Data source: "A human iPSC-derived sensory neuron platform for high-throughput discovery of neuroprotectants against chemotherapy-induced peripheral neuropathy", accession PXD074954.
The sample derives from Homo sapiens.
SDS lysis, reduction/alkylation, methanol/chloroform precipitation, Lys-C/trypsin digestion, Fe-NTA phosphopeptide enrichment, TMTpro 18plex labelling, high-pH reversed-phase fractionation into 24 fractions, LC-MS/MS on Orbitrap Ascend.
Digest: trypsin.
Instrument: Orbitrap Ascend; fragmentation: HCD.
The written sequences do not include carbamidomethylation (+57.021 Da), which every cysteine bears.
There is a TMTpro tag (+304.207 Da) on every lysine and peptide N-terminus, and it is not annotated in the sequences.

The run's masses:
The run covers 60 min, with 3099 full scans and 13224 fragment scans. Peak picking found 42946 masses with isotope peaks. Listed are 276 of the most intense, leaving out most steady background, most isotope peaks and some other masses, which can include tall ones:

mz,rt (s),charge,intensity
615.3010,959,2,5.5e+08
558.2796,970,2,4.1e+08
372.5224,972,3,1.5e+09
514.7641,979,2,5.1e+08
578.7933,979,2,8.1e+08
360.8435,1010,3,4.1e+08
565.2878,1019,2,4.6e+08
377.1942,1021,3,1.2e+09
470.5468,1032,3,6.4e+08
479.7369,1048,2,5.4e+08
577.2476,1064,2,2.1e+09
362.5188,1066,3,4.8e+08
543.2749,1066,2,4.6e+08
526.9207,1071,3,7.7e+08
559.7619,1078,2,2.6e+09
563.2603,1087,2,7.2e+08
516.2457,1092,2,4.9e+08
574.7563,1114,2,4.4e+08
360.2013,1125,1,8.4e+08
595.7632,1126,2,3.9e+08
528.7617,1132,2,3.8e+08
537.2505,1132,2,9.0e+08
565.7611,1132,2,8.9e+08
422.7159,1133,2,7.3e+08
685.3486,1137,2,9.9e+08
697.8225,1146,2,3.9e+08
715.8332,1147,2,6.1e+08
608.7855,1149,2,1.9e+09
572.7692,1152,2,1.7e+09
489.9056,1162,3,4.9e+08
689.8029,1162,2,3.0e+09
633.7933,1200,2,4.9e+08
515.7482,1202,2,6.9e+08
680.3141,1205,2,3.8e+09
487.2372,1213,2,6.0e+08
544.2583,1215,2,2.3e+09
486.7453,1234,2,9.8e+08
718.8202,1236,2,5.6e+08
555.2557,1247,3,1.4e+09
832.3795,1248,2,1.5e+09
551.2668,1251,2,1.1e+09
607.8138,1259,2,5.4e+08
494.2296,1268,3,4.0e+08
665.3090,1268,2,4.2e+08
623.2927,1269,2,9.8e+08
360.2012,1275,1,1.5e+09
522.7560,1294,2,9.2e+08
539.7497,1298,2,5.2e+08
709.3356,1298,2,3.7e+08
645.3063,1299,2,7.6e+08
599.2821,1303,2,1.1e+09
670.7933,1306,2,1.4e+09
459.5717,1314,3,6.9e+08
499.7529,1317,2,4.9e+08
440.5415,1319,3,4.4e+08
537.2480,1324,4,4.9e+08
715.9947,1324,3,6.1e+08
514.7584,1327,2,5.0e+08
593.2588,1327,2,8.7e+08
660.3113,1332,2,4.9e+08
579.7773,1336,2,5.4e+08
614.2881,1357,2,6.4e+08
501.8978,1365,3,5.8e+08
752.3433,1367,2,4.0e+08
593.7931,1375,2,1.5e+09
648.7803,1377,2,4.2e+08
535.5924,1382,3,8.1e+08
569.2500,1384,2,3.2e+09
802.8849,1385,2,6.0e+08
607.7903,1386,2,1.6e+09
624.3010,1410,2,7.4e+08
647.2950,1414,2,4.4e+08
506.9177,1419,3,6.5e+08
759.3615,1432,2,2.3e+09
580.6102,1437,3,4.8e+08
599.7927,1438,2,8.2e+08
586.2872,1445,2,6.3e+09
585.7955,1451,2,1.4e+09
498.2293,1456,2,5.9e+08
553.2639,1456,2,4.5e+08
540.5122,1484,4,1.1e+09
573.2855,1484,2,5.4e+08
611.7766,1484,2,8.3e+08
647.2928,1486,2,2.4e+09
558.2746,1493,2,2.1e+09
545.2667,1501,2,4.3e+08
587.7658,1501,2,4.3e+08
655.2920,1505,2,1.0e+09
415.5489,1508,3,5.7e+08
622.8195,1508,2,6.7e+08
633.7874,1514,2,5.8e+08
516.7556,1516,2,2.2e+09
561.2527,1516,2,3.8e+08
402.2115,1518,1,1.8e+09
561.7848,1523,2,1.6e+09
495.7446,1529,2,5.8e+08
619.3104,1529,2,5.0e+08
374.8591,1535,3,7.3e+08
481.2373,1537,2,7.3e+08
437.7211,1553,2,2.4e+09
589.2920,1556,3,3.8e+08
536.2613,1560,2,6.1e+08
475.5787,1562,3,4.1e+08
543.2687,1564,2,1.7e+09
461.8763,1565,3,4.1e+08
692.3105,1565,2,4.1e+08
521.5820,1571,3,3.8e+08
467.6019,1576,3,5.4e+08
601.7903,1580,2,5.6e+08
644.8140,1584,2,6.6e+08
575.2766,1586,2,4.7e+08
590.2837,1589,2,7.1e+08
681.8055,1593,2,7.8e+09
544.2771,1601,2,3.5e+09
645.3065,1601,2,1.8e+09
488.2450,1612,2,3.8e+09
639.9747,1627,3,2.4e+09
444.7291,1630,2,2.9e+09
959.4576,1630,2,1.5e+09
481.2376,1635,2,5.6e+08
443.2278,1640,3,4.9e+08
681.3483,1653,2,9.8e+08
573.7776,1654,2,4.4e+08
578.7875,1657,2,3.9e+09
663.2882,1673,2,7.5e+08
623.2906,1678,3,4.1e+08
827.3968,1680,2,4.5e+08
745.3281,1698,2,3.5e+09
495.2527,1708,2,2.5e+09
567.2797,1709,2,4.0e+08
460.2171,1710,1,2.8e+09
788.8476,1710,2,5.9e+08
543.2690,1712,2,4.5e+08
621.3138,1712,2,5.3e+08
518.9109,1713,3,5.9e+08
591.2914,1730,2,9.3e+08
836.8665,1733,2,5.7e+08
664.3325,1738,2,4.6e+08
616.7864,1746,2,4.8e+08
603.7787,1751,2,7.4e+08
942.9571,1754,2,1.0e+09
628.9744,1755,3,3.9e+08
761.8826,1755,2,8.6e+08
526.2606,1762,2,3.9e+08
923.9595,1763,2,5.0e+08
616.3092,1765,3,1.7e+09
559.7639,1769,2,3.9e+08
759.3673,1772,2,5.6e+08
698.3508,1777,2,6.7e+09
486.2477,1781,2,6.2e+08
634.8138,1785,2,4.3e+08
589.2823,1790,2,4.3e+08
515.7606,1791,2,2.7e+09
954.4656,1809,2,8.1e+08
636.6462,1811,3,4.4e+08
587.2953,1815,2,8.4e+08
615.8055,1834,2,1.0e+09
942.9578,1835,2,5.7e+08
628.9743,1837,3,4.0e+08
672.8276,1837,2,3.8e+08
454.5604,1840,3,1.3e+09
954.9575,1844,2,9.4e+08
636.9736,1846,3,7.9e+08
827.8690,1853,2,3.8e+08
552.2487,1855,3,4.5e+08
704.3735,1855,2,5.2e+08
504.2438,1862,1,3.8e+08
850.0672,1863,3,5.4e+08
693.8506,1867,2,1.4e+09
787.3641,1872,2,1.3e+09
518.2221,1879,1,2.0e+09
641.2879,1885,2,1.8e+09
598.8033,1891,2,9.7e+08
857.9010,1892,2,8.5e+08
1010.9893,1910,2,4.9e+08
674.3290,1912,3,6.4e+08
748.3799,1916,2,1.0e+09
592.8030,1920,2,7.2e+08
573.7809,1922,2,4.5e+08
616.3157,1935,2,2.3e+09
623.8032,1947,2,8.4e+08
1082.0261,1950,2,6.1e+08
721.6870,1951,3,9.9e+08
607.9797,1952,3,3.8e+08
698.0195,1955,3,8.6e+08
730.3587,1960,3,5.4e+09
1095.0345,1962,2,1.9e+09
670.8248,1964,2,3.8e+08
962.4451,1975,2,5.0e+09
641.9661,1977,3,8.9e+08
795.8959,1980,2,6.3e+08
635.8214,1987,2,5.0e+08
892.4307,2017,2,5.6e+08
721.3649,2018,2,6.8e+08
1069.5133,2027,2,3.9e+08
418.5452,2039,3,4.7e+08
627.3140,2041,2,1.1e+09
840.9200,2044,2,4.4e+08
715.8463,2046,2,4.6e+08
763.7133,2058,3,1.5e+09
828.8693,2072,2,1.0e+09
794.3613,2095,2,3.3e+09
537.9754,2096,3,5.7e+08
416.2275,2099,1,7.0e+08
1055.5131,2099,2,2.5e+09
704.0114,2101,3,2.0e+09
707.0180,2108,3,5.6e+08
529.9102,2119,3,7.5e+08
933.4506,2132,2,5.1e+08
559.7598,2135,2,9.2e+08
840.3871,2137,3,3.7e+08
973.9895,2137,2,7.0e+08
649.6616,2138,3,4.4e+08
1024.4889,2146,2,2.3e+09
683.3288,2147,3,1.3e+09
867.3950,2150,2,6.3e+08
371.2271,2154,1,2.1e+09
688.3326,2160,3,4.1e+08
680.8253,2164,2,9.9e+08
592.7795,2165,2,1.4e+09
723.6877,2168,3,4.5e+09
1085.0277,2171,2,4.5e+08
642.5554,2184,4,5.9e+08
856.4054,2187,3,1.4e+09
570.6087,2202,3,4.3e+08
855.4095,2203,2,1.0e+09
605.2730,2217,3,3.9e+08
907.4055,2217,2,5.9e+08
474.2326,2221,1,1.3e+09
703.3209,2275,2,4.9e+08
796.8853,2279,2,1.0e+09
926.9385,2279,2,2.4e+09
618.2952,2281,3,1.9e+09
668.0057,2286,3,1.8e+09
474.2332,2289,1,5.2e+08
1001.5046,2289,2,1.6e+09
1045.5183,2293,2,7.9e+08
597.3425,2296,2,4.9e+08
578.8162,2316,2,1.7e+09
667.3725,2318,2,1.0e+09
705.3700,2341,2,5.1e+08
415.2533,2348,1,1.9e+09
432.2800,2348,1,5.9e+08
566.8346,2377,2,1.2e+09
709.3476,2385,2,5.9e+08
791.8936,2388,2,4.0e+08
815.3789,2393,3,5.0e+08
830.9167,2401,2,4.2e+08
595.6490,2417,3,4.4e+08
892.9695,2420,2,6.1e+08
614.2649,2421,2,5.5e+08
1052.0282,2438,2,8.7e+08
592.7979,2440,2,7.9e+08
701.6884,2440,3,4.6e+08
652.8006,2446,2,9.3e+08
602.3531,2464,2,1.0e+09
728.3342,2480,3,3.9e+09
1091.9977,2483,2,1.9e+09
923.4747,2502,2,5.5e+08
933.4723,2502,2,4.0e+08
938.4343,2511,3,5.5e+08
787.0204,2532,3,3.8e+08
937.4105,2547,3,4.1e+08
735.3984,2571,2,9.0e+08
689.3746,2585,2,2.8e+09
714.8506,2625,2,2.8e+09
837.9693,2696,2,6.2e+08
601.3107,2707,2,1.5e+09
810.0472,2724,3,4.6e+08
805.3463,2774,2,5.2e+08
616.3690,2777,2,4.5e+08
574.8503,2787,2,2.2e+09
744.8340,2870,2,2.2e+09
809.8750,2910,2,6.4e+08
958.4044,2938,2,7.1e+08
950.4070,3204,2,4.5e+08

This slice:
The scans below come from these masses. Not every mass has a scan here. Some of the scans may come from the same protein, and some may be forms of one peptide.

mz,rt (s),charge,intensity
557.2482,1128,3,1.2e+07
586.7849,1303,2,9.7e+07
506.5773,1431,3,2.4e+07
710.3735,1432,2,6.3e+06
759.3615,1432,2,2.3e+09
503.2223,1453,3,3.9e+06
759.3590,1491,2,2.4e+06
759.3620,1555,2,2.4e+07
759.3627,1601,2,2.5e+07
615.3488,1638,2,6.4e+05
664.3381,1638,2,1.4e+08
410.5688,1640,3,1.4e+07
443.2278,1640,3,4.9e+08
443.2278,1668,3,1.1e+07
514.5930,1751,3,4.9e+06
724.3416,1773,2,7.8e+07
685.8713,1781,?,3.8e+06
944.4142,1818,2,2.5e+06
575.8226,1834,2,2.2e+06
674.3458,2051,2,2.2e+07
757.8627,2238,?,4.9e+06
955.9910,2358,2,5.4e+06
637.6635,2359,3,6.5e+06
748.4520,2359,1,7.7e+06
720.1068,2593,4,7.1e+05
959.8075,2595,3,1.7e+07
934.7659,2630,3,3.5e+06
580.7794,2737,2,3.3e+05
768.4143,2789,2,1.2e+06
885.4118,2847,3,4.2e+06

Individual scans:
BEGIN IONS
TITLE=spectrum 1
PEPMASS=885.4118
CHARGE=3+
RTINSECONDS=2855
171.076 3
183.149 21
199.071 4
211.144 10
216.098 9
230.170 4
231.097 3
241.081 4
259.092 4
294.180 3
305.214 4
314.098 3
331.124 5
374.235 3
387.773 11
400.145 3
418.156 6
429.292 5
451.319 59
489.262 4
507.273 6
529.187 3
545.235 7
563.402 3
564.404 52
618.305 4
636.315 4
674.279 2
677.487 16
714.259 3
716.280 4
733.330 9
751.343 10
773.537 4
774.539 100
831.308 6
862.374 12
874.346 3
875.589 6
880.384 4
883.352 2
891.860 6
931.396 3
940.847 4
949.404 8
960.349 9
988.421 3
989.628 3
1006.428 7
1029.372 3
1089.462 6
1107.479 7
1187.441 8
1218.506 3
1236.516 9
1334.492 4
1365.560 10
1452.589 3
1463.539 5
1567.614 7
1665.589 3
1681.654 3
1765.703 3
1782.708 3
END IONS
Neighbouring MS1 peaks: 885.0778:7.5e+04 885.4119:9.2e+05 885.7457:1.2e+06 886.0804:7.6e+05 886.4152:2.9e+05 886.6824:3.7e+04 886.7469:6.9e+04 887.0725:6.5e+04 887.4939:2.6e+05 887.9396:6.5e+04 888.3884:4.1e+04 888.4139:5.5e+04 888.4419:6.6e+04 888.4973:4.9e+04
Best candidate: S(ph)DEDESGTEESDNTPLLK (confidence 95%)
From: Kinase D-interacting substrate of 220 kDa (KIDINS220, Q9ULH0)
Peak assignments: y4 = 774.54; y1 = 451.32; y2 = 564.40; internal PL-CO = 183.15; y3 = 677.49; b5-H3PO4 = 862.37; y4 2+ = 387.77; b10-H3PO4 = 1365.56; internal PL = 211.14; b5 = 960.35; b4-H3PO4 = 733.33; b9-H3PO4 = 1236.52; internal NT = 216.10; b8-H2O = 1187.44; b6-H3PO4 = 949.40; b7-H3PO4 = 1006.43; b8-H3PO4 = 1107.48; b12-H3PO4 = 1567.61; y5 = 875.59; b4 = 831.31; internal SDNT = 418.16; b10 = 1463.54; internal DNT = 331.12; y5-H2O 2+ = 429.29; b2-H3PO4 = 489.26; intact tag = 305.21; b3-H3PO4 = 618.31; internal EE = 259.09; b9 = 1334.49; internal EE-H2O = 241.08; b3 = 716.28; b11-H3PO4 = 1452.59; y6 = 989.63; b13-H3PO4 = 1681.65; internal TE = 231.10; b6-H2O = 1029.37; b12 = 1665.59; b14-H3PO4 = 1782.71

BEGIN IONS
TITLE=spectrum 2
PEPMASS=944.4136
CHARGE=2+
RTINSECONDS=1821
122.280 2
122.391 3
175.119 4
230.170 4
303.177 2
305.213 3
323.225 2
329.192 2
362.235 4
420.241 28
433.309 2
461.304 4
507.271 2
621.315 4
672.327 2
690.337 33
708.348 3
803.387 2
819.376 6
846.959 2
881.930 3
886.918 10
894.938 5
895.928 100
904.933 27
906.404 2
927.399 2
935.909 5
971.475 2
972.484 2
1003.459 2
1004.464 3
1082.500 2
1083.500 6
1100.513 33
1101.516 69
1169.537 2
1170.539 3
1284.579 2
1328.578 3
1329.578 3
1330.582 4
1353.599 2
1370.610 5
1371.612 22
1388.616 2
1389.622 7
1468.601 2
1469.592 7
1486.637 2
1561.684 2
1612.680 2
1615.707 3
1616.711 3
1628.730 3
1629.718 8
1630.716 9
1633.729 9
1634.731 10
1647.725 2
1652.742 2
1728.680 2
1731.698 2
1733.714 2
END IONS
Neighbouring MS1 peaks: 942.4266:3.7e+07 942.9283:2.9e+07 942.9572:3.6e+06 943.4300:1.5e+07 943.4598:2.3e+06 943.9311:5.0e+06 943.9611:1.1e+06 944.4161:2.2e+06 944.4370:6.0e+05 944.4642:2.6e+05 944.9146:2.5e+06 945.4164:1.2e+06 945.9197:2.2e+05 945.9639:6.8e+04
Best candidate: N(deam)S(ph)NSPPSPSSMNQR (confidence 85%)
From: Interferon regulatory factor 2-binding protein 2 (IRF2BP2, Q7Z5L9)
Peak assignments: b4-H3PO4 = 690.34; y10 = 1100.51; b1 = 420.24; y7 = 819.38; parent-NH3 2+ = 935.91; y13-H3PO4 = 1370.61; y1 = 175.12; intact tag = 305.21; y9 = 1003.46; y11-H2O = 1169.54; b7-H3PO4 13C = 972.48; y10-H2O = 1082.50; y8 = 906.40; b7-H3PO4 = 971.48; y2 = 303.18

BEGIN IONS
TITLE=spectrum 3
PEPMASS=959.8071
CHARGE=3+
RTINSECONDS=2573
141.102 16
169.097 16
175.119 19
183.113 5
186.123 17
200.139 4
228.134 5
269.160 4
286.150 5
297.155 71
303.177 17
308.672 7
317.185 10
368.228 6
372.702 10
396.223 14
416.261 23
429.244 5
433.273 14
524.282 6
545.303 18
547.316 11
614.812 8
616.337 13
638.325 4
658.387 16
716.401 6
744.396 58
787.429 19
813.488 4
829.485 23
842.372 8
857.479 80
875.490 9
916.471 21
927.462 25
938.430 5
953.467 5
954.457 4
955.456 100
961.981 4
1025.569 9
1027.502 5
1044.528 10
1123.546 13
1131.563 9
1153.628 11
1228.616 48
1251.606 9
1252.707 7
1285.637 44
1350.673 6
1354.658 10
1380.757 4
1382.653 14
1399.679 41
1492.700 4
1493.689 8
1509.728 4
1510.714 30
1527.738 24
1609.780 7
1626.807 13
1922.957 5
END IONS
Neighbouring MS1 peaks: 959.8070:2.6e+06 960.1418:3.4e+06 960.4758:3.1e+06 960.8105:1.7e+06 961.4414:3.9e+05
Best candidate: QNS(ph)QLPAQVQNGPSQEELEIQR (confidence 99%)
From: Protein enabled homolog (ENAH, Q8N8S7)
Peak assignments: b5 = 955.46; b5-H3PO4 = 857.48; internal PAQ = 297.16; b4-H3PO4 = 744.40; y10 = 1228.62; y11 = 1285.64; y12 = 1399.68; y13-NH3 = 1510.71; a5 = 927.46; y13 = 1527.74; y3 = 416.26; y7 = 916.47; y6 = 787.43; y1 = 175.12; y4 = 545.30; y2 = 303.18; y5 = 658.39; internal PA = 169.10; internal PA-CO = 141.10; b1 = 433.27; internal PAQV = 396.22; y12-NH3 = 1382.65; b3-H3PO4 = 616.34; y14 = 1626.81; b7 = 1123.55; b2 = 547.32; b8-H3PO4 = 1153.63; y8 = 1044.53; y9 = 1131.56; b8 = 1251.61; b7-H3PO4 = 1025.57; y10 2+ = 614.81; b4 = 842.37; y14-NH3 = 1609.78; internal PAQVQ = 524.28; b9 = 1350.67; y17 = 1922.96; y17-NH3 2+ = 953.47; y8-NH3 = 1027.50; b5-NH3 = 938.43; internal QV = 228.13; y2-NH3 = 286.15; internal QV-CO = 200.14; y13-H2O = 1509.73; b10-H3PO4 = 1380.76; y17 2+ = 961.98; internal PAQVQN = 638.33

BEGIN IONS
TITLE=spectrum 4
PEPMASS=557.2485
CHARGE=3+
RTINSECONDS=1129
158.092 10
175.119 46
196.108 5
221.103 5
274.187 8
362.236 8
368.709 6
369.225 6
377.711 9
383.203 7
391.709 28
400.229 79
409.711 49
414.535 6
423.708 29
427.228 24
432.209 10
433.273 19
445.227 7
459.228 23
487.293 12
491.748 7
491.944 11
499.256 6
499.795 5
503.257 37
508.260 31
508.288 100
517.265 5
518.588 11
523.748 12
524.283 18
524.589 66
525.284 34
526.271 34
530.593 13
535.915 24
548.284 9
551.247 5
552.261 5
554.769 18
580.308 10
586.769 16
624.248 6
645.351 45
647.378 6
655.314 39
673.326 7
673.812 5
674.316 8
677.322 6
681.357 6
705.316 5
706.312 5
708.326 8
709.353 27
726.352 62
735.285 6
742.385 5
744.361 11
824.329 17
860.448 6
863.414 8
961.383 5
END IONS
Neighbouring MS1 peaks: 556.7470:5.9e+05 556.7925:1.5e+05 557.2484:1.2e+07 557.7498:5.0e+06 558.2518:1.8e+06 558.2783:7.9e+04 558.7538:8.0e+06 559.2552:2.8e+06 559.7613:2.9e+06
Best candidate: GAM(ox)EHAEGS(ph)PQR (confidence 99%)
From: Isoform 5 of Zinc finger protein 74 (ZNF74, Q16587-5)
Peak assignments: y3 = 400.23; parent-H3PO4 3+ = 524.59; y7-H3PO4 = 726.35; y1 = 175.12; b4-CH4SO = 645.35; y6-H3PO4 = 655.31; y5-H3PO4 = 526.27; b5 2+ = 423.71; b4 = 709.35; parent-CH4SO 3+ = 535.92; b6 2+ = 459.23; b2 = 433.27; y7 = 824.33; b9-H3PO4 2+ = 586.77; b7 2+ = 523.75; y8-H3PO4 2+ = 432.21; y1-NH3 = 158.09; b3 = 580.31; y8-H3PO4 = 863.41; b1 = 362.24; y3-NH3 = 383.20; y5 = 624.25; y6-H2O = 735.29; a4 = 681.36; b8 2+ = 552.26; parent-H2O 3+ = 551.25; y8 = 961.38

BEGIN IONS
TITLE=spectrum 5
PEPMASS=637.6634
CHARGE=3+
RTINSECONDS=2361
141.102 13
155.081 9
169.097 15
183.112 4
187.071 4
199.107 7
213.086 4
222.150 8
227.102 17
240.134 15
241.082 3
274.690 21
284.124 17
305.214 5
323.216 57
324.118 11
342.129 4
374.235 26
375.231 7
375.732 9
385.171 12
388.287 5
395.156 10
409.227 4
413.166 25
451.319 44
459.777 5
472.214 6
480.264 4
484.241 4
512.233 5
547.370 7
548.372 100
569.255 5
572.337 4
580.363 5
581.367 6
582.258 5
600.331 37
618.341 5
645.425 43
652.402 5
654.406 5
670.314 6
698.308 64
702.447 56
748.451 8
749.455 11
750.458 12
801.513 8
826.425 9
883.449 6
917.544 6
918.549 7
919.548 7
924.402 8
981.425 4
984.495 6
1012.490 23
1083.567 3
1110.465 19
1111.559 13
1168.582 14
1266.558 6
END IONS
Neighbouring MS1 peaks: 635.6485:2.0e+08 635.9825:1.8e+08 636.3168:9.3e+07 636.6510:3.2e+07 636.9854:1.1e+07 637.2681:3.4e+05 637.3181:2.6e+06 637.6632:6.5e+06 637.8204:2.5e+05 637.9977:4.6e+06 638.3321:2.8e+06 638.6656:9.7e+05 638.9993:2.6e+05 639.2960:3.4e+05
Best candidate: S(ph)PEPEGEVGPPK (confidence 99%)
From: Interferon regulatory factor 2-binding protein 2 (IRF2BP2, Q7Z5L9)
Peak assignments: y2 = 548.37; b3 = 698.31; y3 2+ = 323.22; y4 = 702.45; y1 = 451.32; y3 = 645.43; b3-H3PO4 = 600.33; internal EPEG = 413.17; b7-H3PO4 = 1012.49; y2 2+ = 274.69; b7 = 1110.47; internal PE = 227.10; internal PEG = 284.12; b9-H3PO4 = 1168.58; b8-H3PO4 = 1111.56; b5-H3PO4 = 826.43; internal GP = 155.08; b5 = 924.40; y5 = 801.51; internal PE-CO = 199.11; b1 = 472.21; b6-H3PO4 = 883.45; b9 = 1266.56; a3 = 670.31; intact tag = 305.21; internal PEGEV = 512.23; internal PEGEVG = 569.26; internal EG = 187.07; b6 = 981.43

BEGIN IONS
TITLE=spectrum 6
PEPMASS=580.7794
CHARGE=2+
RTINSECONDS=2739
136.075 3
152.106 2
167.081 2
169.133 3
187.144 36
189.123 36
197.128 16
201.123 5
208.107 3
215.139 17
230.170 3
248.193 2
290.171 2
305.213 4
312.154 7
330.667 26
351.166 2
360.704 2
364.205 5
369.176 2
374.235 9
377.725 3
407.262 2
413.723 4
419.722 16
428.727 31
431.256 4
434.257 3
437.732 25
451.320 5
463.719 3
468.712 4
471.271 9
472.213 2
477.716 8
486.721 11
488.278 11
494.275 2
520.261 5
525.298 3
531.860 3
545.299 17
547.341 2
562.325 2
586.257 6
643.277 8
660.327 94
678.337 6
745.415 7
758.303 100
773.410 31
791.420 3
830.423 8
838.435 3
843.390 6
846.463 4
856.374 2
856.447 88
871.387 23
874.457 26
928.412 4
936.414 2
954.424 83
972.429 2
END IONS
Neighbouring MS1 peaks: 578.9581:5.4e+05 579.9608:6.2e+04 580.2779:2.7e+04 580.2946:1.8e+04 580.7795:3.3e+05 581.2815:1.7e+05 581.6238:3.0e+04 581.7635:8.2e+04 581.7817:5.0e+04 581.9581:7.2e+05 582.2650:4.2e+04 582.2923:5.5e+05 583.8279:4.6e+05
Best candidate: S(ph)GGGDLTLG (confidence 99%)
From: Receptor tyrosine-protein kinase erbB-2 (ERBB2, P04626)
Peak assignments: b5 = 758.30; b5-H3PO4 = 660.33; b7-H2O = 954.42; y2 = 189.12; internal LT-CO = 187.14; b6-H3PO4 = 773.41; b7-H3PO4 = 874.46; b6 = 871.39; b4-H3PO4 = 545.30; internal LT = 215.14; internal LT-H2O = 197.13; b3-H3PO4 = 488.28; b4 = 643.28; b3 = 586.26; a6 = 843.39; b2-H3PO4 = 431.26; intact tag = 305.21; y3 = 290.17; b1 = 472.21; b7 = 972.43

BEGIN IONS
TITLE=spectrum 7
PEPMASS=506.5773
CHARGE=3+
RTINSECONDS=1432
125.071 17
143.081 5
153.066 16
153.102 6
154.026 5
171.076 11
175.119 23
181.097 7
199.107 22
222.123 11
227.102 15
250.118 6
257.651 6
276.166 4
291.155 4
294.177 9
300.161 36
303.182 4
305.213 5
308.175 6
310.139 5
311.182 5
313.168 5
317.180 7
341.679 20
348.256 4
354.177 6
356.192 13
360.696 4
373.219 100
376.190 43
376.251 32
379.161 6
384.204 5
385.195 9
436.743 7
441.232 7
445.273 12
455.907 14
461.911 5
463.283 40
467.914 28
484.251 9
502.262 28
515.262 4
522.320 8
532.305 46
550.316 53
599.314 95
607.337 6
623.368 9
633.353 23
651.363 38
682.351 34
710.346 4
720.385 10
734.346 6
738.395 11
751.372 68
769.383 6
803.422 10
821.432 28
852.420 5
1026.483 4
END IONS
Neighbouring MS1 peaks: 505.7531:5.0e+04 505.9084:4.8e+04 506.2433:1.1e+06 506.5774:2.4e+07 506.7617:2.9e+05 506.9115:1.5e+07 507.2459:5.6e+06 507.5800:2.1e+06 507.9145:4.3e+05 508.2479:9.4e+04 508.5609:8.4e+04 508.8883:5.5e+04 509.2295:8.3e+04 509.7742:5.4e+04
Best candidate: ASSTST(ph)PEPTR (confidence 99%)
From: Protein enabled homolog (ENAH, Q8N8S7)
Peak assignments: y3 = 373.22; y5 = 599.31; b3 = 550.32; b3-H2O = 532.31; b2 = 463.28; b4 = 651.36; y5 2+ = 300.16; y6-H3PO4 = 682.35; b1 = 376.25; y4 = 502.26; b6-H3PO4 = 821.43; y1 = 175.12; b4-H2O = 633.35; internal PT = 199.11; y6-H3PO4 2+ = 341.68; internal PE = 227.10; y3-NH3 = 356.19; b2-H2O = 445.27; b5 = 738.40; b5-H2O = 720.39; a4 = 623.37; y4-H2O = 484.25; y7-H3PO4 2+ = 385.20; a3 = 522.32; internal PT-H2O = 181.10; y7-H3PO4 = 769.38; intact tag = 305.21; y2 = 276.17; a1 = 348.26; y5-H2O 2+ = 291.16

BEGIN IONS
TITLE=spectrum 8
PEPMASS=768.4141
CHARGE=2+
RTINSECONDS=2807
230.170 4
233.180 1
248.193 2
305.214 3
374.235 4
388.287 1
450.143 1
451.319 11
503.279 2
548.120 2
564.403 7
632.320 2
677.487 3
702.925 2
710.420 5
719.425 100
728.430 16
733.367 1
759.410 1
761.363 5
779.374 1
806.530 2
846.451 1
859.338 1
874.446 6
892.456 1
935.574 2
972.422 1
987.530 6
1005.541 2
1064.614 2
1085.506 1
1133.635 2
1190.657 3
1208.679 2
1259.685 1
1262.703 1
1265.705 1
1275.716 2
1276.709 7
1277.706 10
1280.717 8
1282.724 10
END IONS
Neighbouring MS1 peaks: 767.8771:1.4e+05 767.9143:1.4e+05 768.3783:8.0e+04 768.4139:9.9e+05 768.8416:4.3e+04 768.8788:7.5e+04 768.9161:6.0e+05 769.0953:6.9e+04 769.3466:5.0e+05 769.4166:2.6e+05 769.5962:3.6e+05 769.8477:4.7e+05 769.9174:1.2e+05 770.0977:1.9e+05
Best candidate: ES(ph)EELLK (confidence 45%) / ES(ph)EEILK (confidence 45%) / S(ph)EEELLK (confidence 5%)
From: Centriolar coiled-coil protein of 110 kDa (CCP110, O43303) (or a close relative)
Peak assignments for the leading candidate: parent-H3PO4 2+ = 719.43; y1 = 451.32; y2 = 564.40; b5-H3PO4 = 874.45; b6-H3PO4 = 987.53; b4-H3PO4 = 761.36; y3 = 677.49; intact tag = 305.21; y4 = 806.53; b3-H3PO4 = 632.32; y5 = 935.57; b2-H3PO4 = 503.28; b6 = 1085.51; b4 = 859.34; b5 = 972.42; parent-H2O 2+ = 759.41

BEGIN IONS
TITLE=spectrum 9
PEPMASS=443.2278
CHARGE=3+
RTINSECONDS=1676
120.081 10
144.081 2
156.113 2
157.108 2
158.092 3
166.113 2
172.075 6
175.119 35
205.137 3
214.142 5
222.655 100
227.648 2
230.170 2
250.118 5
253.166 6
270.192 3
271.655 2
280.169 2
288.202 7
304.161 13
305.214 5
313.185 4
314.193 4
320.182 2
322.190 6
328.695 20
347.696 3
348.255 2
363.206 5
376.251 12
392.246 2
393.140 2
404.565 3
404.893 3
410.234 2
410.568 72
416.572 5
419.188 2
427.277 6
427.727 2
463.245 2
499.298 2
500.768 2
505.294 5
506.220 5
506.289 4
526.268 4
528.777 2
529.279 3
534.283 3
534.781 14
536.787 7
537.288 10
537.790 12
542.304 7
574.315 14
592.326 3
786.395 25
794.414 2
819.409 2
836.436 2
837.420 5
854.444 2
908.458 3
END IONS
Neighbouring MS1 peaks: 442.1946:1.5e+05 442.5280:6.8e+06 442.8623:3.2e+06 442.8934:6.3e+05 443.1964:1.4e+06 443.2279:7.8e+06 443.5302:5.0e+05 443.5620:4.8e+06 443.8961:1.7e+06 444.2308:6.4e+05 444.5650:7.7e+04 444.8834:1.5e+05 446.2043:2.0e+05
Best candidate: AES(ph)PDLRR (confidence 99%)
From: Pre-mRNA 3'-end-processing factor FIP1 (FIP1L1, Q6UN15)
Peak assignments: y3 2+ = 222.66; parent-H3PO4 3+ = 410.57; y1 = 175.12; b5-H3PO4 = 786.40; y5 2+ = 328.70; b3-H3PO4 = 574.32; b1 = 376.25; y4-NH3 = 542.30; y3-NH3 = 427.28; b2 = 505.29; y6-H3PO4 2+ = 363.21; intact tag = 305.21; y3-NH3 2+ = 214.14; y2-NH3 = 314.19; internal LR = 270.19; y1-NH3 = 158.09; y7-H3PO4 = 854.44; y1-H2O = 157.11; y5-NH3 2+ = 320.18; y4 2+ = 280.17; a1 = 348.26; y7-H3PO4 2+ = 427.73; y2 2+ = 166.11; y4-NH3 2+ = 271.66

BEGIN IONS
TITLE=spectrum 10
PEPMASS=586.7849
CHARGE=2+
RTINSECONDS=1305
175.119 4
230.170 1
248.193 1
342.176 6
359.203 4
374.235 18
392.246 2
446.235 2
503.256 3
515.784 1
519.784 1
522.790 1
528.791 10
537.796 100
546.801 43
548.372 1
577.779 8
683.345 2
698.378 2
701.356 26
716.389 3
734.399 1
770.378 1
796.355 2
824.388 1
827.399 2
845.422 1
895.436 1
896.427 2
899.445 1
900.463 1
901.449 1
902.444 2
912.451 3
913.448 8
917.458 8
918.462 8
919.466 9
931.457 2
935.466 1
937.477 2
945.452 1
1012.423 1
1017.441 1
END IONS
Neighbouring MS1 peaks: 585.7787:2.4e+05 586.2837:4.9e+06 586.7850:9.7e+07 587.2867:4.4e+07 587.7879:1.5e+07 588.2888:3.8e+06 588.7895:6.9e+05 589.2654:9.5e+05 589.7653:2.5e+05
Best candidate: S(ph)PTGSPSR (confidence 99%)
From: B-cell CLL/lymphoma 9-like protein (BCL9L, Q86UU0)
Peak assignments: parent-H3PO4 2+ = 537.80; y7 = 701.36; parent-H2O 2+ = 577.78; y3-NH3 = 342.18; y1 = 175.12; y3 = 359.20; b5-H3PO4 = 716.39; y5 = 503.26; y7-H2O = 683.35; b5-H2O = 796.36; y4 = 446.24

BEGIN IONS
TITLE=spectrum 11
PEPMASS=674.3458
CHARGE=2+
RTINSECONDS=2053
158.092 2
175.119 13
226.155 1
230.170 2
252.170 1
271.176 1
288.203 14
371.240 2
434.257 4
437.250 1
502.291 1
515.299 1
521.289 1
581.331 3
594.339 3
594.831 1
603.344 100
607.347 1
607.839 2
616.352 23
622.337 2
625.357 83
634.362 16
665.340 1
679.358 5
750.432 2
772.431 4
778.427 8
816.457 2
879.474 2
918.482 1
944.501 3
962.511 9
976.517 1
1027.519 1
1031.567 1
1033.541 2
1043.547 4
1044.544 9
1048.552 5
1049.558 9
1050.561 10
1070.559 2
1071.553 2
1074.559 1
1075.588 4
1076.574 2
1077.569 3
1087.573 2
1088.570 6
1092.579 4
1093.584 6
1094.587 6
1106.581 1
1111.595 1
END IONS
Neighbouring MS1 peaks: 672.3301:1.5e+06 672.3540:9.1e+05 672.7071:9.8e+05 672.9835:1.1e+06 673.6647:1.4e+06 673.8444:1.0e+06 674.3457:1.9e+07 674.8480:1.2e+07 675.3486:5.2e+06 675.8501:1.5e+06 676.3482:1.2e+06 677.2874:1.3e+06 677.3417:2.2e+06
Best candidate: ESTGVTT(ph)LR (confidence 98%)
From: Solute carrier family 53 member 1 (XPR1, Q9UBH6)
Peak assignments: parent-H3PO4 2+ = 625.36; y2 = 288.20; y1 = 175.12; b7-H3PO4 = 962.51; b5 = 778.43; b4 = 679.36; b1 = 434.26; b8-H3PO4 = 1075.59; a3 = 594.34; y1-NH3 = 158.09; y8-H3PO4 = 816.46; b6 = 879.47; a5 = 750.43; y3-H3PO4 = 371.24; b3 = 622.34; y2-NH3 = 271.18; parent-H2O 2+ = 665.34; b2 = 521.29

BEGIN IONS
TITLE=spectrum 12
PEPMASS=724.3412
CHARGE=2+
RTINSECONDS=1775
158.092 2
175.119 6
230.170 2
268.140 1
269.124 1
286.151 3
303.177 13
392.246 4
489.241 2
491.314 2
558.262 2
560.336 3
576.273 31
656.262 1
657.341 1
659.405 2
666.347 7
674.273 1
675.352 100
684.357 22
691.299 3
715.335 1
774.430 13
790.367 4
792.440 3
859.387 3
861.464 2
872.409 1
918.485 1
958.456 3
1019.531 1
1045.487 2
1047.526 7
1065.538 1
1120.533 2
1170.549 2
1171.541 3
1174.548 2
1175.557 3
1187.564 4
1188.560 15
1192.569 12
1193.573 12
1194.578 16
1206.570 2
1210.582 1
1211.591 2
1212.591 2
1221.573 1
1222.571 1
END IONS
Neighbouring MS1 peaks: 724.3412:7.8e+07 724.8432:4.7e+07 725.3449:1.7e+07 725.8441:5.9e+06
Best candidate: SVS(ph)VDSGEQR (confidence 99%)
From: B-cell CLL/lymphoma 9-like protein (BCL9L, Q86UU0)
Peak assignments: parent-H3PO4 2+ = 675.35; y5 = 576.27; y2 = 303.18; b5-H3PO4 = 774.43; b8-H3PO4 = 1047.53; y1 = 175.12; b1 = 392.25; y7 = 790.37; y2-NH3 = 286.15; b3-H3PO4 = 560.34; y9-H3PO4 = 958.46; y8-H3PO4 = 859.39; y6 = 691.30; b4-H3PO4 = 659.41; b2 = 491.31; y4 = 489.24; y5-H2O = 558.26; b6-H3PO4 = 861.46; y1-NH3 = 158.09; b7-H3PO4 = 918.49; b5 = 872.41; parent-H2O 2+ = 715.34; y6-NH3 = 674.27

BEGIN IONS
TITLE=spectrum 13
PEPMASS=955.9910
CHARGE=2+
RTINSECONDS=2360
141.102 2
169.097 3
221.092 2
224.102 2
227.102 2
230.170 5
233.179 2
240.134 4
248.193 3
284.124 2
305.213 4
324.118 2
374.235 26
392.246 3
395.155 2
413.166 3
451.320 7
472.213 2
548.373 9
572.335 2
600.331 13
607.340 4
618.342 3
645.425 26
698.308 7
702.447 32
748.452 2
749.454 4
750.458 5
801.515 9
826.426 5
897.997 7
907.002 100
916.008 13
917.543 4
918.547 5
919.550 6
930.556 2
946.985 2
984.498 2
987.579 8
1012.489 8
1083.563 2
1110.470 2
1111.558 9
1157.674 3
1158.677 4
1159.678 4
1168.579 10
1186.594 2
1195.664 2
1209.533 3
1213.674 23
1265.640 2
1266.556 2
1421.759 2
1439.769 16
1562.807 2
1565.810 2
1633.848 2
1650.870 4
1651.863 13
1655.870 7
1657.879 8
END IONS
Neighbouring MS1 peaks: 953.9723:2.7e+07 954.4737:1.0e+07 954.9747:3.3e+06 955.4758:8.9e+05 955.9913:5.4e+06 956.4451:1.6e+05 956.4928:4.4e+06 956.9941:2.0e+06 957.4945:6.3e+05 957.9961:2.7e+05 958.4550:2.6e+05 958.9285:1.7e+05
Same neutral mass as scan 5, at another charge and at about the same time. Shared peaks include that scan's b3, b7, b9, y1, y2, y3, y4 and y5.
Best candidate: S(ph)PEPEGEVGPPK (confidence 99%)
From: Interferon regulatory factor 2-binding protein 2 (IRF2BP2, Q7Z5L9)
Peak assignments: parent-H3PO4 2+ = 907.00; y4 = 702.45; y3 = 645.43; y9 = 1213.67; y11 = 1439.77; b3-H3PO4 = 600.33; b9-H3PO4 = 1168.58; b8-H3PO4 = 1111.56; y5 = 801.52; y2 = 548.37; b7-H3PO4 = 1012.49; y7 = 987.58; b3 = 698.31; y1 = 451.32; b5-H3PO4 = 826.43; y9 2+ = 607.34; intact tag = 305.21; internal EPEG = 413.17; b8 = 1209.53; b9 = 1266.56; y9-H2O = 1195.66; y11-H2O = 1421.76; y6 = 930.56; internal PE = 227.10; b1 = 472.21; parent-H2O 2+ = 946.99; b7 = 1110.47; internal PEG = 284.12; b10-H3PO4 = 1265.64

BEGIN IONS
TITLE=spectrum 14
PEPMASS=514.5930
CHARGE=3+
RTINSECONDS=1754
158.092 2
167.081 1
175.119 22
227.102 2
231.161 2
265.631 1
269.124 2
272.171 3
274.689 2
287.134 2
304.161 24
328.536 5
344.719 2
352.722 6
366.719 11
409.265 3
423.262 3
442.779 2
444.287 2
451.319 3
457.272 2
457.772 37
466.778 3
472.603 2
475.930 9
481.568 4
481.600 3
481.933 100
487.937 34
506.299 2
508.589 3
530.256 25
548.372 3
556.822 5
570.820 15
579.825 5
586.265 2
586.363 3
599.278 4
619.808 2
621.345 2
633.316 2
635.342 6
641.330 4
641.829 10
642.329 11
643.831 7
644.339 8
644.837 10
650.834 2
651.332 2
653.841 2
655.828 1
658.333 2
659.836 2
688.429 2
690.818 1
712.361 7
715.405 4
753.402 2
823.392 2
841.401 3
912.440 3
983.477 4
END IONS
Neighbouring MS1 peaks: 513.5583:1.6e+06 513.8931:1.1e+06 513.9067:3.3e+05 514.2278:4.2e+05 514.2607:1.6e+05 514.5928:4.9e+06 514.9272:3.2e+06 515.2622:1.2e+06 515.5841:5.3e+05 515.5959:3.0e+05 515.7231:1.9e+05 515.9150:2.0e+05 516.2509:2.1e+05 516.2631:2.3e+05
Best candidate: RAAELS(ph)PEER (confidence 99%)
From: RNA-binding E3 ubiquitin-protein ligase MEX3C (MEX3C, Q5U5Q3)
Peak assignments: parent-H3PO4 3+ = 481.93; b6-H3PO4 2+ = 457.77; y4 = 530.26; y2 = 304.16; y1 = 175.12; b8-H3PO4 2+ = 570.82; b4 2+ = 366.72; y6-H3PO4 = 712.36; b9-H3PO4 2+ = 635.34; y5-H3PO4 = 599.28; b4-NH3 = 715.41; y9-H3PO4 = 983.48; b5 2+ = 423.26; b3-NH3 = 586.36; parent-H2O 3+ = 508.59; y7-H3PO4 = 841.40; y8-H3PO4 = 912.44; y1-NH3 = 158.09; internal PE = 227.10; b1 2+ = 231.16; y2-NH3 = 287.13; b7-H3PO4 2+ = 506.30; b8 2+ = 619.81; y4 2+ = 265.63

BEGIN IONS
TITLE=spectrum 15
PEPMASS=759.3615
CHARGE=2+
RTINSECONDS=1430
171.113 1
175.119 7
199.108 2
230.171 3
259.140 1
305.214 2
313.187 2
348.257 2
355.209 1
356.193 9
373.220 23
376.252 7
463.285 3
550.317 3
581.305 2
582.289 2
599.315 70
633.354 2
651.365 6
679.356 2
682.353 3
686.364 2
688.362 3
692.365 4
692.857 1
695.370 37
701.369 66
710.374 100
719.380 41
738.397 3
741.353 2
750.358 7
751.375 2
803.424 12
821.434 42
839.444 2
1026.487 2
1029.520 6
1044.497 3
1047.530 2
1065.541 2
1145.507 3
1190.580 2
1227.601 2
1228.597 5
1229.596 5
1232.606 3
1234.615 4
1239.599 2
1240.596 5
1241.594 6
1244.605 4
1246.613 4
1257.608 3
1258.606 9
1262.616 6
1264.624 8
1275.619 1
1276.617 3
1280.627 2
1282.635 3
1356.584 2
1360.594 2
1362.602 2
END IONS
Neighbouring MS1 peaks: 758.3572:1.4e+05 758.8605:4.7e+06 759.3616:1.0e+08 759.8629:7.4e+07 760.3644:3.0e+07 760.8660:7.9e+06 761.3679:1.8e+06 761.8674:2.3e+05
The same neutral mass as scan 7, at another charge and at about the same time. Recurring here: scan 7's b1, b2, b3, b4, b5, y1, y3 and y5.
Best candidate: ASSTST(ph)PEPTR (confidence 99%)
From: Protein enabled homolog (ENAH, Q8N8S7)
Peak assignments: parent-H3PO4 2+ = 710.37; y5 = 599.32; b6-H3PO4 = 821.43; y3 = 373.22; y3-NH3 = 356.19; y1 = 175.12; parent-H2O 2+ = 750.36; b1 = 376.25; b4 = 651.37; b3 = 550.32; b2 = 463.29; b8 = 1145.51; y6-H3PO4 = 682.35; y10-H3PO4 = 1044.50; b5 = 738.40; y5-NH3 = 582.29; y5-H2O = 581.31; a1 = 348.26; internal PT = 199.11; b4-H2O = 633.35; b8-H3PO4 = 1047.53; intact tag = 305.21; y2-NH3 = 259.14; internal PT-CO = 171.11; y3-H2O = 355.21

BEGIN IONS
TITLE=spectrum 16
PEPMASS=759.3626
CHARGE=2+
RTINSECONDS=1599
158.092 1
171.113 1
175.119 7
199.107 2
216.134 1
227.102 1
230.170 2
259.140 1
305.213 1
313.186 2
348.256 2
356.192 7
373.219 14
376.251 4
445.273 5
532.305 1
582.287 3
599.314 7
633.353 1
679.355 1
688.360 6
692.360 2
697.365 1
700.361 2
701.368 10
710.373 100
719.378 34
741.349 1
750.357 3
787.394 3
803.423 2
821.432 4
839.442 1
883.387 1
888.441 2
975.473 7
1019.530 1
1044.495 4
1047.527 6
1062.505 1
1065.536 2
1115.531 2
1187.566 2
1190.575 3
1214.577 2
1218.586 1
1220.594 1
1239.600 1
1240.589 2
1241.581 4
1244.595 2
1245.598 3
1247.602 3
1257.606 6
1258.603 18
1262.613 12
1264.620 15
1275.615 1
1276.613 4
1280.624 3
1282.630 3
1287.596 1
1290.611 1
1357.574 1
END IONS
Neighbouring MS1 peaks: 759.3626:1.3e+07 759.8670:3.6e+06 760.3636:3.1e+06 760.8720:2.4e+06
The same neutral mass as scan 7, at another charge, but 3 min later. A modification may sit on another residue here, which would move the fragments between the two sites. Recurring here: scan 7's b1, y1, y3 and y5.
Best candidate: AS(ph)STSTPEPTR (confidence 99%)
From: Protein enabled homolog (ENAH, Q8N8S7)
Peak assignments: parent-H3PO4 2+ = 710.37; y3 = 373.22; y5 = 599.31; y3-NH3 = 356.19; y9 = 975.47; y1 = 175.12; b8-H3PO4 = 1047.53; b2-H3PO4 = 445.27; y10-H3PO4 = 1044.50; b6-H3PO4 = 821.43; b1 = 376.25; y7 = 787.39; parent-H2O 2+ = 750.36; y5-NH3 = 582.29; y6 = 700.36; y8 = 888.44; internal TP = 199.11; a1 = 348.26; intact tag = 305.21; y1-NH3 = 158.09; b3-H3PO4 = 532.31; b4-H3PO4 = 633.35; internal TP-CO = 171.11; y2-NH3 = 259.14; internal PE = 227.10

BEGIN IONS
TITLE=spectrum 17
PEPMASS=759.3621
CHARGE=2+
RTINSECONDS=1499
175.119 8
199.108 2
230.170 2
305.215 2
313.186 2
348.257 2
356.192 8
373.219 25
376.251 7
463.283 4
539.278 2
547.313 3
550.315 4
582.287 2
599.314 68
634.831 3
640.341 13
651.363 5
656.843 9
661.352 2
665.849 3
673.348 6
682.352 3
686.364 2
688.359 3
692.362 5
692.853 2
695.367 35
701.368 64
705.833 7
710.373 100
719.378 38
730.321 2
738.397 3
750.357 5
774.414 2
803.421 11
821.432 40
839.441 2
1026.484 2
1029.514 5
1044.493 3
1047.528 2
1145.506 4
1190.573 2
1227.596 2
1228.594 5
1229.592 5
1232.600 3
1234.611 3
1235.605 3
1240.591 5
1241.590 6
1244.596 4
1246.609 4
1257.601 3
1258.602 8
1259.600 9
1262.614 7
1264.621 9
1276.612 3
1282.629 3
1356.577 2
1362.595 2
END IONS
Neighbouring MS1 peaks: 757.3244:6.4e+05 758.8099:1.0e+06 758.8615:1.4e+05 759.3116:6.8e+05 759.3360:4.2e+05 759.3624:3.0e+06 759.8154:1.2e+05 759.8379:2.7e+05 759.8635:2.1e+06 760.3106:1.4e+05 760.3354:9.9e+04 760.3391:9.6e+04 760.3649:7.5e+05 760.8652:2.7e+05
The same neutral mass as scan 7, in a different charge state. Shared peaks include scan 7's b1, b2, b3, b4, b5, y1, y3 and y5.
Best candidate: ASSTST(ph)PEPTR (confidence 98%)
From: Protein enabled homolog (ENAH, Q8N8S7)
Peak assignments: parent-H3PO4 2+ = 710.37; y5 = 599.31; b6-H3PO4 = 821.43; y3 = 373.22; y3-NH3 = 356.19; y1 = 175.12; b1 = 376.25; b4 = 651.36; parent-H2O 2+ = 750.36; b2 = 463.28; b3 = 550.32; b8 = 1145.51; y6-H3PO4 = 682.35; y10-H3PO4 = 1044.49; b5 = 738.40; intact tag = 305.22; internal PT = 199.11; y5-NH3 = 582.29; a1 = 348.26; b8-H3PO4 = 1047.53

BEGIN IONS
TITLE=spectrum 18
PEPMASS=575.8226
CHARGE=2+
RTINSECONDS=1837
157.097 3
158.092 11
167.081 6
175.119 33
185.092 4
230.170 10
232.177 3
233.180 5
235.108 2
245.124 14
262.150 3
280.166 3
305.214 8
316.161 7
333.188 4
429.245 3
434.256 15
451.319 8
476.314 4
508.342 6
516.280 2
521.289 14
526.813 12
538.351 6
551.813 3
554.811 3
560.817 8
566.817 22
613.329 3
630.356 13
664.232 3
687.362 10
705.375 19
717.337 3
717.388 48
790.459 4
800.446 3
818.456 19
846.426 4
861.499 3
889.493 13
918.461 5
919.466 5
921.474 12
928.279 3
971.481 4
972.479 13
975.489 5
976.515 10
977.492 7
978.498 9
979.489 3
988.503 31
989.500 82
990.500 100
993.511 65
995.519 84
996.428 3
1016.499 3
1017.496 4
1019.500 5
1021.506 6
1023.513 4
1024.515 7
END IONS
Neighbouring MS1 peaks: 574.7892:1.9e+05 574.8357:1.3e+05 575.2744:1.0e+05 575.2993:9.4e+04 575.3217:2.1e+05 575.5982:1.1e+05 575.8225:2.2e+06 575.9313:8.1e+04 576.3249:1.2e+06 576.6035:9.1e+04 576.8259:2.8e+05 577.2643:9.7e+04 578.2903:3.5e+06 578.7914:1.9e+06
Best candidate: ESPSLASR (confidence 99%)
From: Ataxin-2-like protein (ATXN2L, Q8WWM7)
Peak assignments: y7 = 717.39; y1 = 175.12; parent-H2O 2+ = 566.82; b5 = 818.46; b4 = 705.38; b1 = 434.26; y2-NH3 = 245.12; b2 = 521.29; y6 = 630.36; b6 = 889.49; y1-NH3 = 158.09; b4-H2O = 687.36; intact tag = 305.21; y3-NH3 = 316.16; y3 = 333.19; a5 = 790.46; b5-H2O = 800.45; y4-NH3 = 429.25; y6-NH3 = 613.33; y2 = 262.15; a6 = 861.50; y5-NH3 = 516.28

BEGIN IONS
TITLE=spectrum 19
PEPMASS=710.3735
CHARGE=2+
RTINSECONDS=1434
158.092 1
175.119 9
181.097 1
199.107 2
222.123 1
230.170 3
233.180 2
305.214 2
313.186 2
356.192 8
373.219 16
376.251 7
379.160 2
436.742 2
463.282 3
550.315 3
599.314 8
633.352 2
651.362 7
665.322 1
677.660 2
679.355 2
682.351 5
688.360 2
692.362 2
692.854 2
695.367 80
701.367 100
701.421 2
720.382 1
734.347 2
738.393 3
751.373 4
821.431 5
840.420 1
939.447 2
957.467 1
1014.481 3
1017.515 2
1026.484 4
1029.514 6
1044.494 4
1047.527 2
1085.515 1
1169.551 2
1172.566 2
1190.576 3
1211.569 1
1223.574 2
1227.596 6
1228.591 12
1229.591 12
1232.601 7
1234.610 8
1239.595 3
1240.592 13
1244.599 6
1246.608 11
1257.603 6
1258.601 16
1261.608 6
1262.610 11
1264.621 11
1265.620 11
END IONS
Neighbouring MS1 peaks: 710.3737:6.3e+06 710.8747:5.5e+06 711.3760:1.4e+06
Compared with scan 15, the neutral mass is about 97.98 Da lighter. The peaks in common include that scan's b1, b2, b3, b4, b5, y1, y3 and y5. Shifted by that mass: scan 15's b8 to 1047.53.
Best candidate: ASSTST(-h2o)PEPTR (confidence 90%)
From: Protein enabled homolog (ENAH, Q8N8S7)
Peak assignments: parent-H2O 2+ = 701.37; y3 = 373.22; y1 = 175.12; y3-NH3 = 356.19; y5 = 599.31; b4 = 651.36; b1 = 376.25; b8-H2O = 1029.51; y6 = 682.35; b6 = 821.43; y7-H2O = 751.37; y10-H2O = 1026.48; y10 = 1044.49; b3 = 550.32; b5 = 738.39; b2 = 463.28; b4-H2O = 633.35; intact tag = 305.21; y9-H2O = 939.45; b8 = 1047.53; internal PT = 199.11; y6-NH3 = 665.32; b5-H2O = 720.38; internal T(-h2o)P = 181.10; y9 = 957.47; y1-NH3 = 158.09

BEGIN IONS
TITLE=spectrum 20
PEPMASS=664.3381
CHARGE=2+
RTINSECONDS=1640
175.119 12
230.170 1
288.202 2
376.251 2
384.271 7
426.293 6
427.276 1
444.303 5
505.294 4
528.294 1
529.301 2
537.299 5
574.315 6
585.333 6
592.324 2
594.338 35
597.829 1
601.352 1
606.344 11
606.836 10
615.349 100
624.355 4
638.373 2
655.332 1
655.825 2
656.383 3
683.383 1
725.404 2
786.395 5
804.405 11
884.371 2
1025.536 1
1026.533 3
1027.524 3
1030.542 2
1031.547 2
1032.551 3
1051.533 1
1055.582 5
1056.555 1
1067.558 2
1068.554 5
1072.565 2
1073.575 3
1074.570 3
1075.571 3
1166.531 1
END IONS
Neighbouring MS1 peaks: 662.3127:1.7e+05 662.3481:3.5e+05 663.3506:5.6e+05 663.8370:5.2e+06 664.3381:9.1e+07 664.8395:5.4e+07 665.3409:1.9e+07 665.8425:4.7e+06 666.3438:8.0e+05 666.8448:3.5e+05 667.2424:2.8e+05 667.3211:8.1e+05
Same neutral mass as scan 9, in a different charge state. Recurring here: scan 9's b1, b2 and y1.
Best candidate: AES(ph)PDLRR (confidence 99%)
From: Pre-mRNA 3'-end-processing factor FIP1 (FIP1L1, Q6UN15)
Peak assignments: parent-H3PO4 2+ = 615.35; y1 = 175.12; b3-H3PO4 = 574.32; y3-H2O = 426.29; y3 = 444.30; b5-H3PO4 = 786.40; b7-H3PO4 = 1055.58; b2 = 505.29; y5 = 656.38; b1 = 376.25; b5 = 884.37; y6-H3PO4 = 725.40; parent-NH3 2+ = 655.83; y5-H2O = 638.37; parent-H2O 2+ = 655.33; b7-H3PO4 2+ = 528.29; y3-NH3 = 427.28

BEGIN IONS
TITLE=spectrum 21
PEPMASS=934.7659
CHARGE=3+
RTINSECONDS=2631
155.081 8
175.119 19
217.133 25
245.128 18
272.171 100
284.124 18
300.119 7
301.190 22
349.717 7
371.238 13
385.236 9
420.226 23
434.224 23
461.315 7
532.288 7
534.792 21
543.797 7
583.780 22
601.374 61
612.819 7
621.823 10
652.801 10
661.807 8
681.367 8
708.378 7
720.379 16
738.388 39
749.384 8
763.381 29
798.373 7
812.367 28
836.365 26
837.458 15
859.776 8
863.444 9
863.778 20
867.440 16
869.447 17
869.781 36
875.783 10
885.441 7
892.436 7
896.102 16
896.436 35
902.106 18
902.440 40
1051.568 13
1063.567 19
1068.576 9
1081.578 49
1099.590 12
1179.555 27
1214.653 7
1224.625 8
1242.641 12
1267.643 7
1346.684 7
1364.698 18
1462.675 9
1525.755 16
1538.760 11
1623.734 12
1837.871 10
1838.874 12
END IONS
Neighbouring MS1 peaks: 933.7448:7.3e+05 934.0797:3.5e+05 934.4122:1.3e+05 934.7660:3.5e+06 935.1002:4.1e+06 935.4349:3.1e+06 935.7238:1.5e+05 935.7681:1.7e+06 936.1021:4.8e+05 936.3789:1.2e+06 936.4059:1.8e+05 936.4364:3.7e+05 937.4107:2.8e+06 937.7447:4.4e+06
Best candidate: RAS(ph)PAPSDSSPGEPFVGGPVSS(ph)PR (confidence 90%) / RAS(ph)PAPSDSSPGEPFVGGPVS(ph)SPR (confidence 10%)
From: PH domain leucine-rich repeat-containing protein phosphatase 1 (PHLPP1, O60346)
Peak assignments for the leading candidate: y2 = 272.17; b3-H3PO4 = 601.37; y11-H3PO4 = 1081.58; parent-H3PO4 3+ 13C = 902.44; y8-H3PO4 = 738.39; b13-H3PO4 2+ = 763.38; b13 2+ = 812.37; y11 = 1179.56; y8 = 836.37; internal PF-CO = 217.13; b5 2+ = 434.22; b3-H3PO4 2+ = 301.19; b8 2+ = 583.78; b8-H3PO4 2+ = 534.79; y1 = 175.12; y14-H3PO4 = 1364.70; parent-H3PO4 3+ = 902.11; internal PGE = 284.12; internal PF = 245.13; b5 = 867.44; b13-H3PO4 = 1525.76; y9-H3PO4 = 837.46; b10-H3PO4 = 1242.64; b13 = 1623.73; y19-H3PO4 13C = 1838.87; y16-H3PO4 = 1538.76; b10-H3PO4 2+ = 621.82; y19-H3PO4 = 1837.87; y14 = 1462.68; b5-H3PO4 2+ = 385.24; b8-H3PO4 = 1068.58; b10-H2O 2+ = 661.81; y7-H3PO4 = 681.37; internal PG = 155.08; b15-H3PO4 2+ = 885.44; internal PSD = 300.12; b1 = 461.32; b4-H3PO4 2+ = 349.72; y13-H3PO4 = 1267.64

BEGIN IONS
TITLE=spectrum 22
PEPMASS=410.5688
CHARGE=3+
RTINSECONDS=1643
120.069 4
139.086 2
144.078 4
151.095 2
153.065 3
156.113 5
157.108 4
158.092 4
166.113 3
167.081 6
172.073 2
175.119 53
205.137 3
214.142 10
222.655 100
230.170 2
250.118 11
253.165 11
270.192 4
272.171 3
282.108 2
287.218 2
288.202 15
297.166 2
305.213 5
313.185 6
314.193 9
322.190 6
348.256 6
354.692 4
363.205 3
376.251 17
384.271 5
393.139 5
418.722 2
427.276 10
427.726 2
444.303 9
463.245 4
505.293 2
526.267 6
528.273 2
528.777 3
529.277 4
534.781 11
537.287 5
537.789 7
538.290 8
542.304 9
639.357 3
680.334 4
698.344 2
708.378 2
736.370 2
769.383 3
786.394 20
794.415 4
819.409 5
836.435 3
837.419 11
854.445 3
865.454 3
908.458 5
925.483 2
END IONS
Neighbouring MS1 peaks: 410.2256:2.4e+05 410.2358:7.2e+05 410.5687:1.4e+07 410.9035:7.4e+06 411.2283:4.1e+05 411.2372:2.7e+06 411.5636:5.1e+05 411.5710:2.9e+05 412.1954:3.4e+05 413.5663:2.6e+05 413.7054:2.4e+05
Against scan 9, this peptide measures about 97.98 Da lighter. The peaks in common include that scan's b1, b2, y1, y2 2+ and y3 2+.
Best candidate: AES(-h2o)PDLRR (confidence 90%)
From: Pre-mRNA 3'-end-processing factor FIP1 (FIP1L1, Q6UN15)
Peak assignments: y3 2+ = 222.66; y1 = 175.12; b5 = 786.39; b1 = 376.25; y7-NH3 = 837.42; y3-NH3 = 427.28; y3-NH3 2+ = 214.14; y4-NH3 = 542.30; y2-NH3 = 314.19; y3 = 444.30; a1 = 348.26; internal S(-h2o)P = 167.08; intact tag = 305.21; y1-H2O = 157.11; y6-NH3 2+ = 354.69; y1-NH3 = 158.09; internal LR = 270.19; y2 2+ = 166.11; y7-H2O = 836.44; y7 = 854.45; y5-NH3 = 639.36; y6 2+ = 363.21; y6-NH3 = 708.38; internal S(-h2o)PD = 282.11; y7 2+ = 427.73; b2 = 505.29; internal S(-h2o)P-CO = 139.09; y7-H2O 2+ = 418.72

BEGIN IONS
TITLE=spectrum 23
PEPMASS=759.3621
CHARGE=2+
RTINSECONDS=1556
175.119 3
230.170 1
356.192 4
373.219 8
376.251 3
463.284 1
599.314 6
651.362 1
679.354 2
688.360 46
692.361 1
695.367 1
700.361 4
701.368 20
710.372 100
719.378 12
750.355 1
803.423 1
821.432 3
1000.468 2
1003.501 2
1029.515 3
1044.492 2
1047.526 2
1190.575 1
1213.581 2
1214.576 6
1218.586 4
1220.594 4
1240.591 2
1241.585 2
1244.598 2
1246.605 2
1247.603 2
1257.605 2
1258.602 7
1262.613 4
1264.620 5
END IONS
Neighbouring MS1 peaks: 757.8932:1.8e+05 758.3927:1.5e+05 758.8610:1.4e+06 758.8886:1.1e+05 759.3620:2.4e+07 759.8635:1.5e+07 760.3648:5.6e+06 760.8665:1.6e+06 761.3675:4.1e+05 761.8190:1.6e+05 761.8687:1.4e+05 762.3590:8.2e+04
The same precursor as scan 17. A modification may sit on another residue here, which would move the fragments between the two sites. Recurring here: scan 17's b1, b2, b4, y1, y3 and y5.
Best candidate: ASSTS(ph)TPEPTR (confidence 90%)
From: Protein enabled homolog (ENAH, Q8N8S7)
Peak assignments: parent-H3PO4 2+ = 710.37; y3 = 373.22; y5 = 599.31; y6 = 700.36; y3-NH3 = 356.19; b1 = 376.25; y1 = 175.12; b6-H3PO4 = 821.43; b8-H3PO4 = 1047.53; y10-H3PO4 = 1044.49; parent-H2O 2+ = 750.36; b2 = 463.28; b4 = 651.36

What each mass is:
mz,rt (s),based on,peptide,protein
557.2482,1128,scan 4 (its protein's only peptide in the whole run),GAM(ox)EHAEGS(ph)PQR,ZNF74 (rests on one peptide)
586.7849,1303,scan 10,S(ph)PTGSPSR,BCL9L
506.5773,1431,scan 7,ASSTST(ph)PEPTR,ENAH
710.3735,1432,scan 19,ASSTST(-h2o)PEPTR,ENAH
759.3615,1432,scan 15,ASSTST(ph)PEPTR,ENAH
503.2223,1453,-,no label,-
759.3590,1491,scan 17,ASSTST(ph)PEPTR,ENAH
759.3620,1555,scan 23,ASSTS(ph)TPEPTR,ENAH
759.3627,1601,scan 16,AS(ph)STSTPEPTR,ENAH
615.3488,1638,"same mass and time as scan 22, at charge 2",AES(-h2o)PDLRR,FIP1L1
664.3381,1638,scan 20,AES(ph)PDLRR,FIP1L1
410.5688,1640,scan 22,AES(-h2o)PDLRR,FIP1L1
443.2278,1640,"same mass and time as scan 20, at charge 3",AES(ph)PDLRR,FIP1L1
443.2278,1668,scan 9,AES(ph)PDLRR,FIP1L1
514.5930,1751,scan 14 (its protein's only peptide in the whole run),RAAELS(ph)PEER,MEX3C (rests on one peptide)
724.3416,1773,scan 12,SVS(ph)VDSGEQR,BCL9L
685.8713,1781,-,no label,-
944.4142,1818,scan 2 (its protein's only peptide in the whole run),N(deam)S(ph)NSPPSPSSMNQR,IRF2BP2 (rests on one peptide)
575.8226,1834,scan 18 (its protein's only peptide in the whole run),ESPSLASR,ATXN2L (rests on one peptide)
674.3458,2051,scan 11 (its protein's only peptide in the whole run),ESTGVTT(ph)LR,XPR1 (rests on one peptide)
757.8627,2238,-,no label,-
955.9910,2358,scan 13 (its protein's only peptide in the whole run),S(ph)PEPEGEVGPPK,IRF2BP2 (rests on one peptide)
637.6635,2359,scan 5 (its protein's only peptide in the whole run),S(ph)PEPEGEVGPPK,IRF2BP2 (rests on one peptide)
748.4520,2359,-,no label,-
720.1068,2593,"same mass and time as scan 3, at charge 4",QNS(ph)QLPAQVQNGPSQEELEIQR,ENAH
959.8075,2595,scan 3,QNS(ph)QLPAQVQNGPSQEELEIQR,ENAH
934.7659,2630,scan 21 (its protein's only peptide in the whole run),RAS(ph)PAPSDSSPGEPFVGGPVSS(ph)PR (site uncertain),PHLPP1 (rests on one peptide)
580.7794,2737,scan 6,S(ph)GGGDLTLG,ERBB2
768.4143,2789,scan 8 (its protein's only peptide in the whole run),ES(ph)EELLK (I or L uncertain),CCP110 (or a close relative) (rests on one peptide)
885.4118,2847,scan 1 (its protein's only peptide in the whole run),S(ph)DEDESGTEESDNTPLLK,KIDINS220 (rests on one peptide)

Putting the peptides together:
- Scans 2, 5 and 13: 2 peptides of Interferon regulatory factor 2-binding protein 2 (IRF2BP2, Q7Z5L9). These scans cover residues 360-371 and 454-467 of its 587 residues.
- Scans 3, 7, 15, 16, 17, 19 and 23: 2 peptides of Protein enabled homolog (ENAH, Q8N8S7). These scans cover residues 123-144 and 484-494 of its 591 residues.
- Scans 10 and 12: 2 peptides of B-cell CLL/lymphoma 9-like protein (BCL9L, Q86UU0). These scans cover residues 116-125 and 987-994 of its 1499 residues.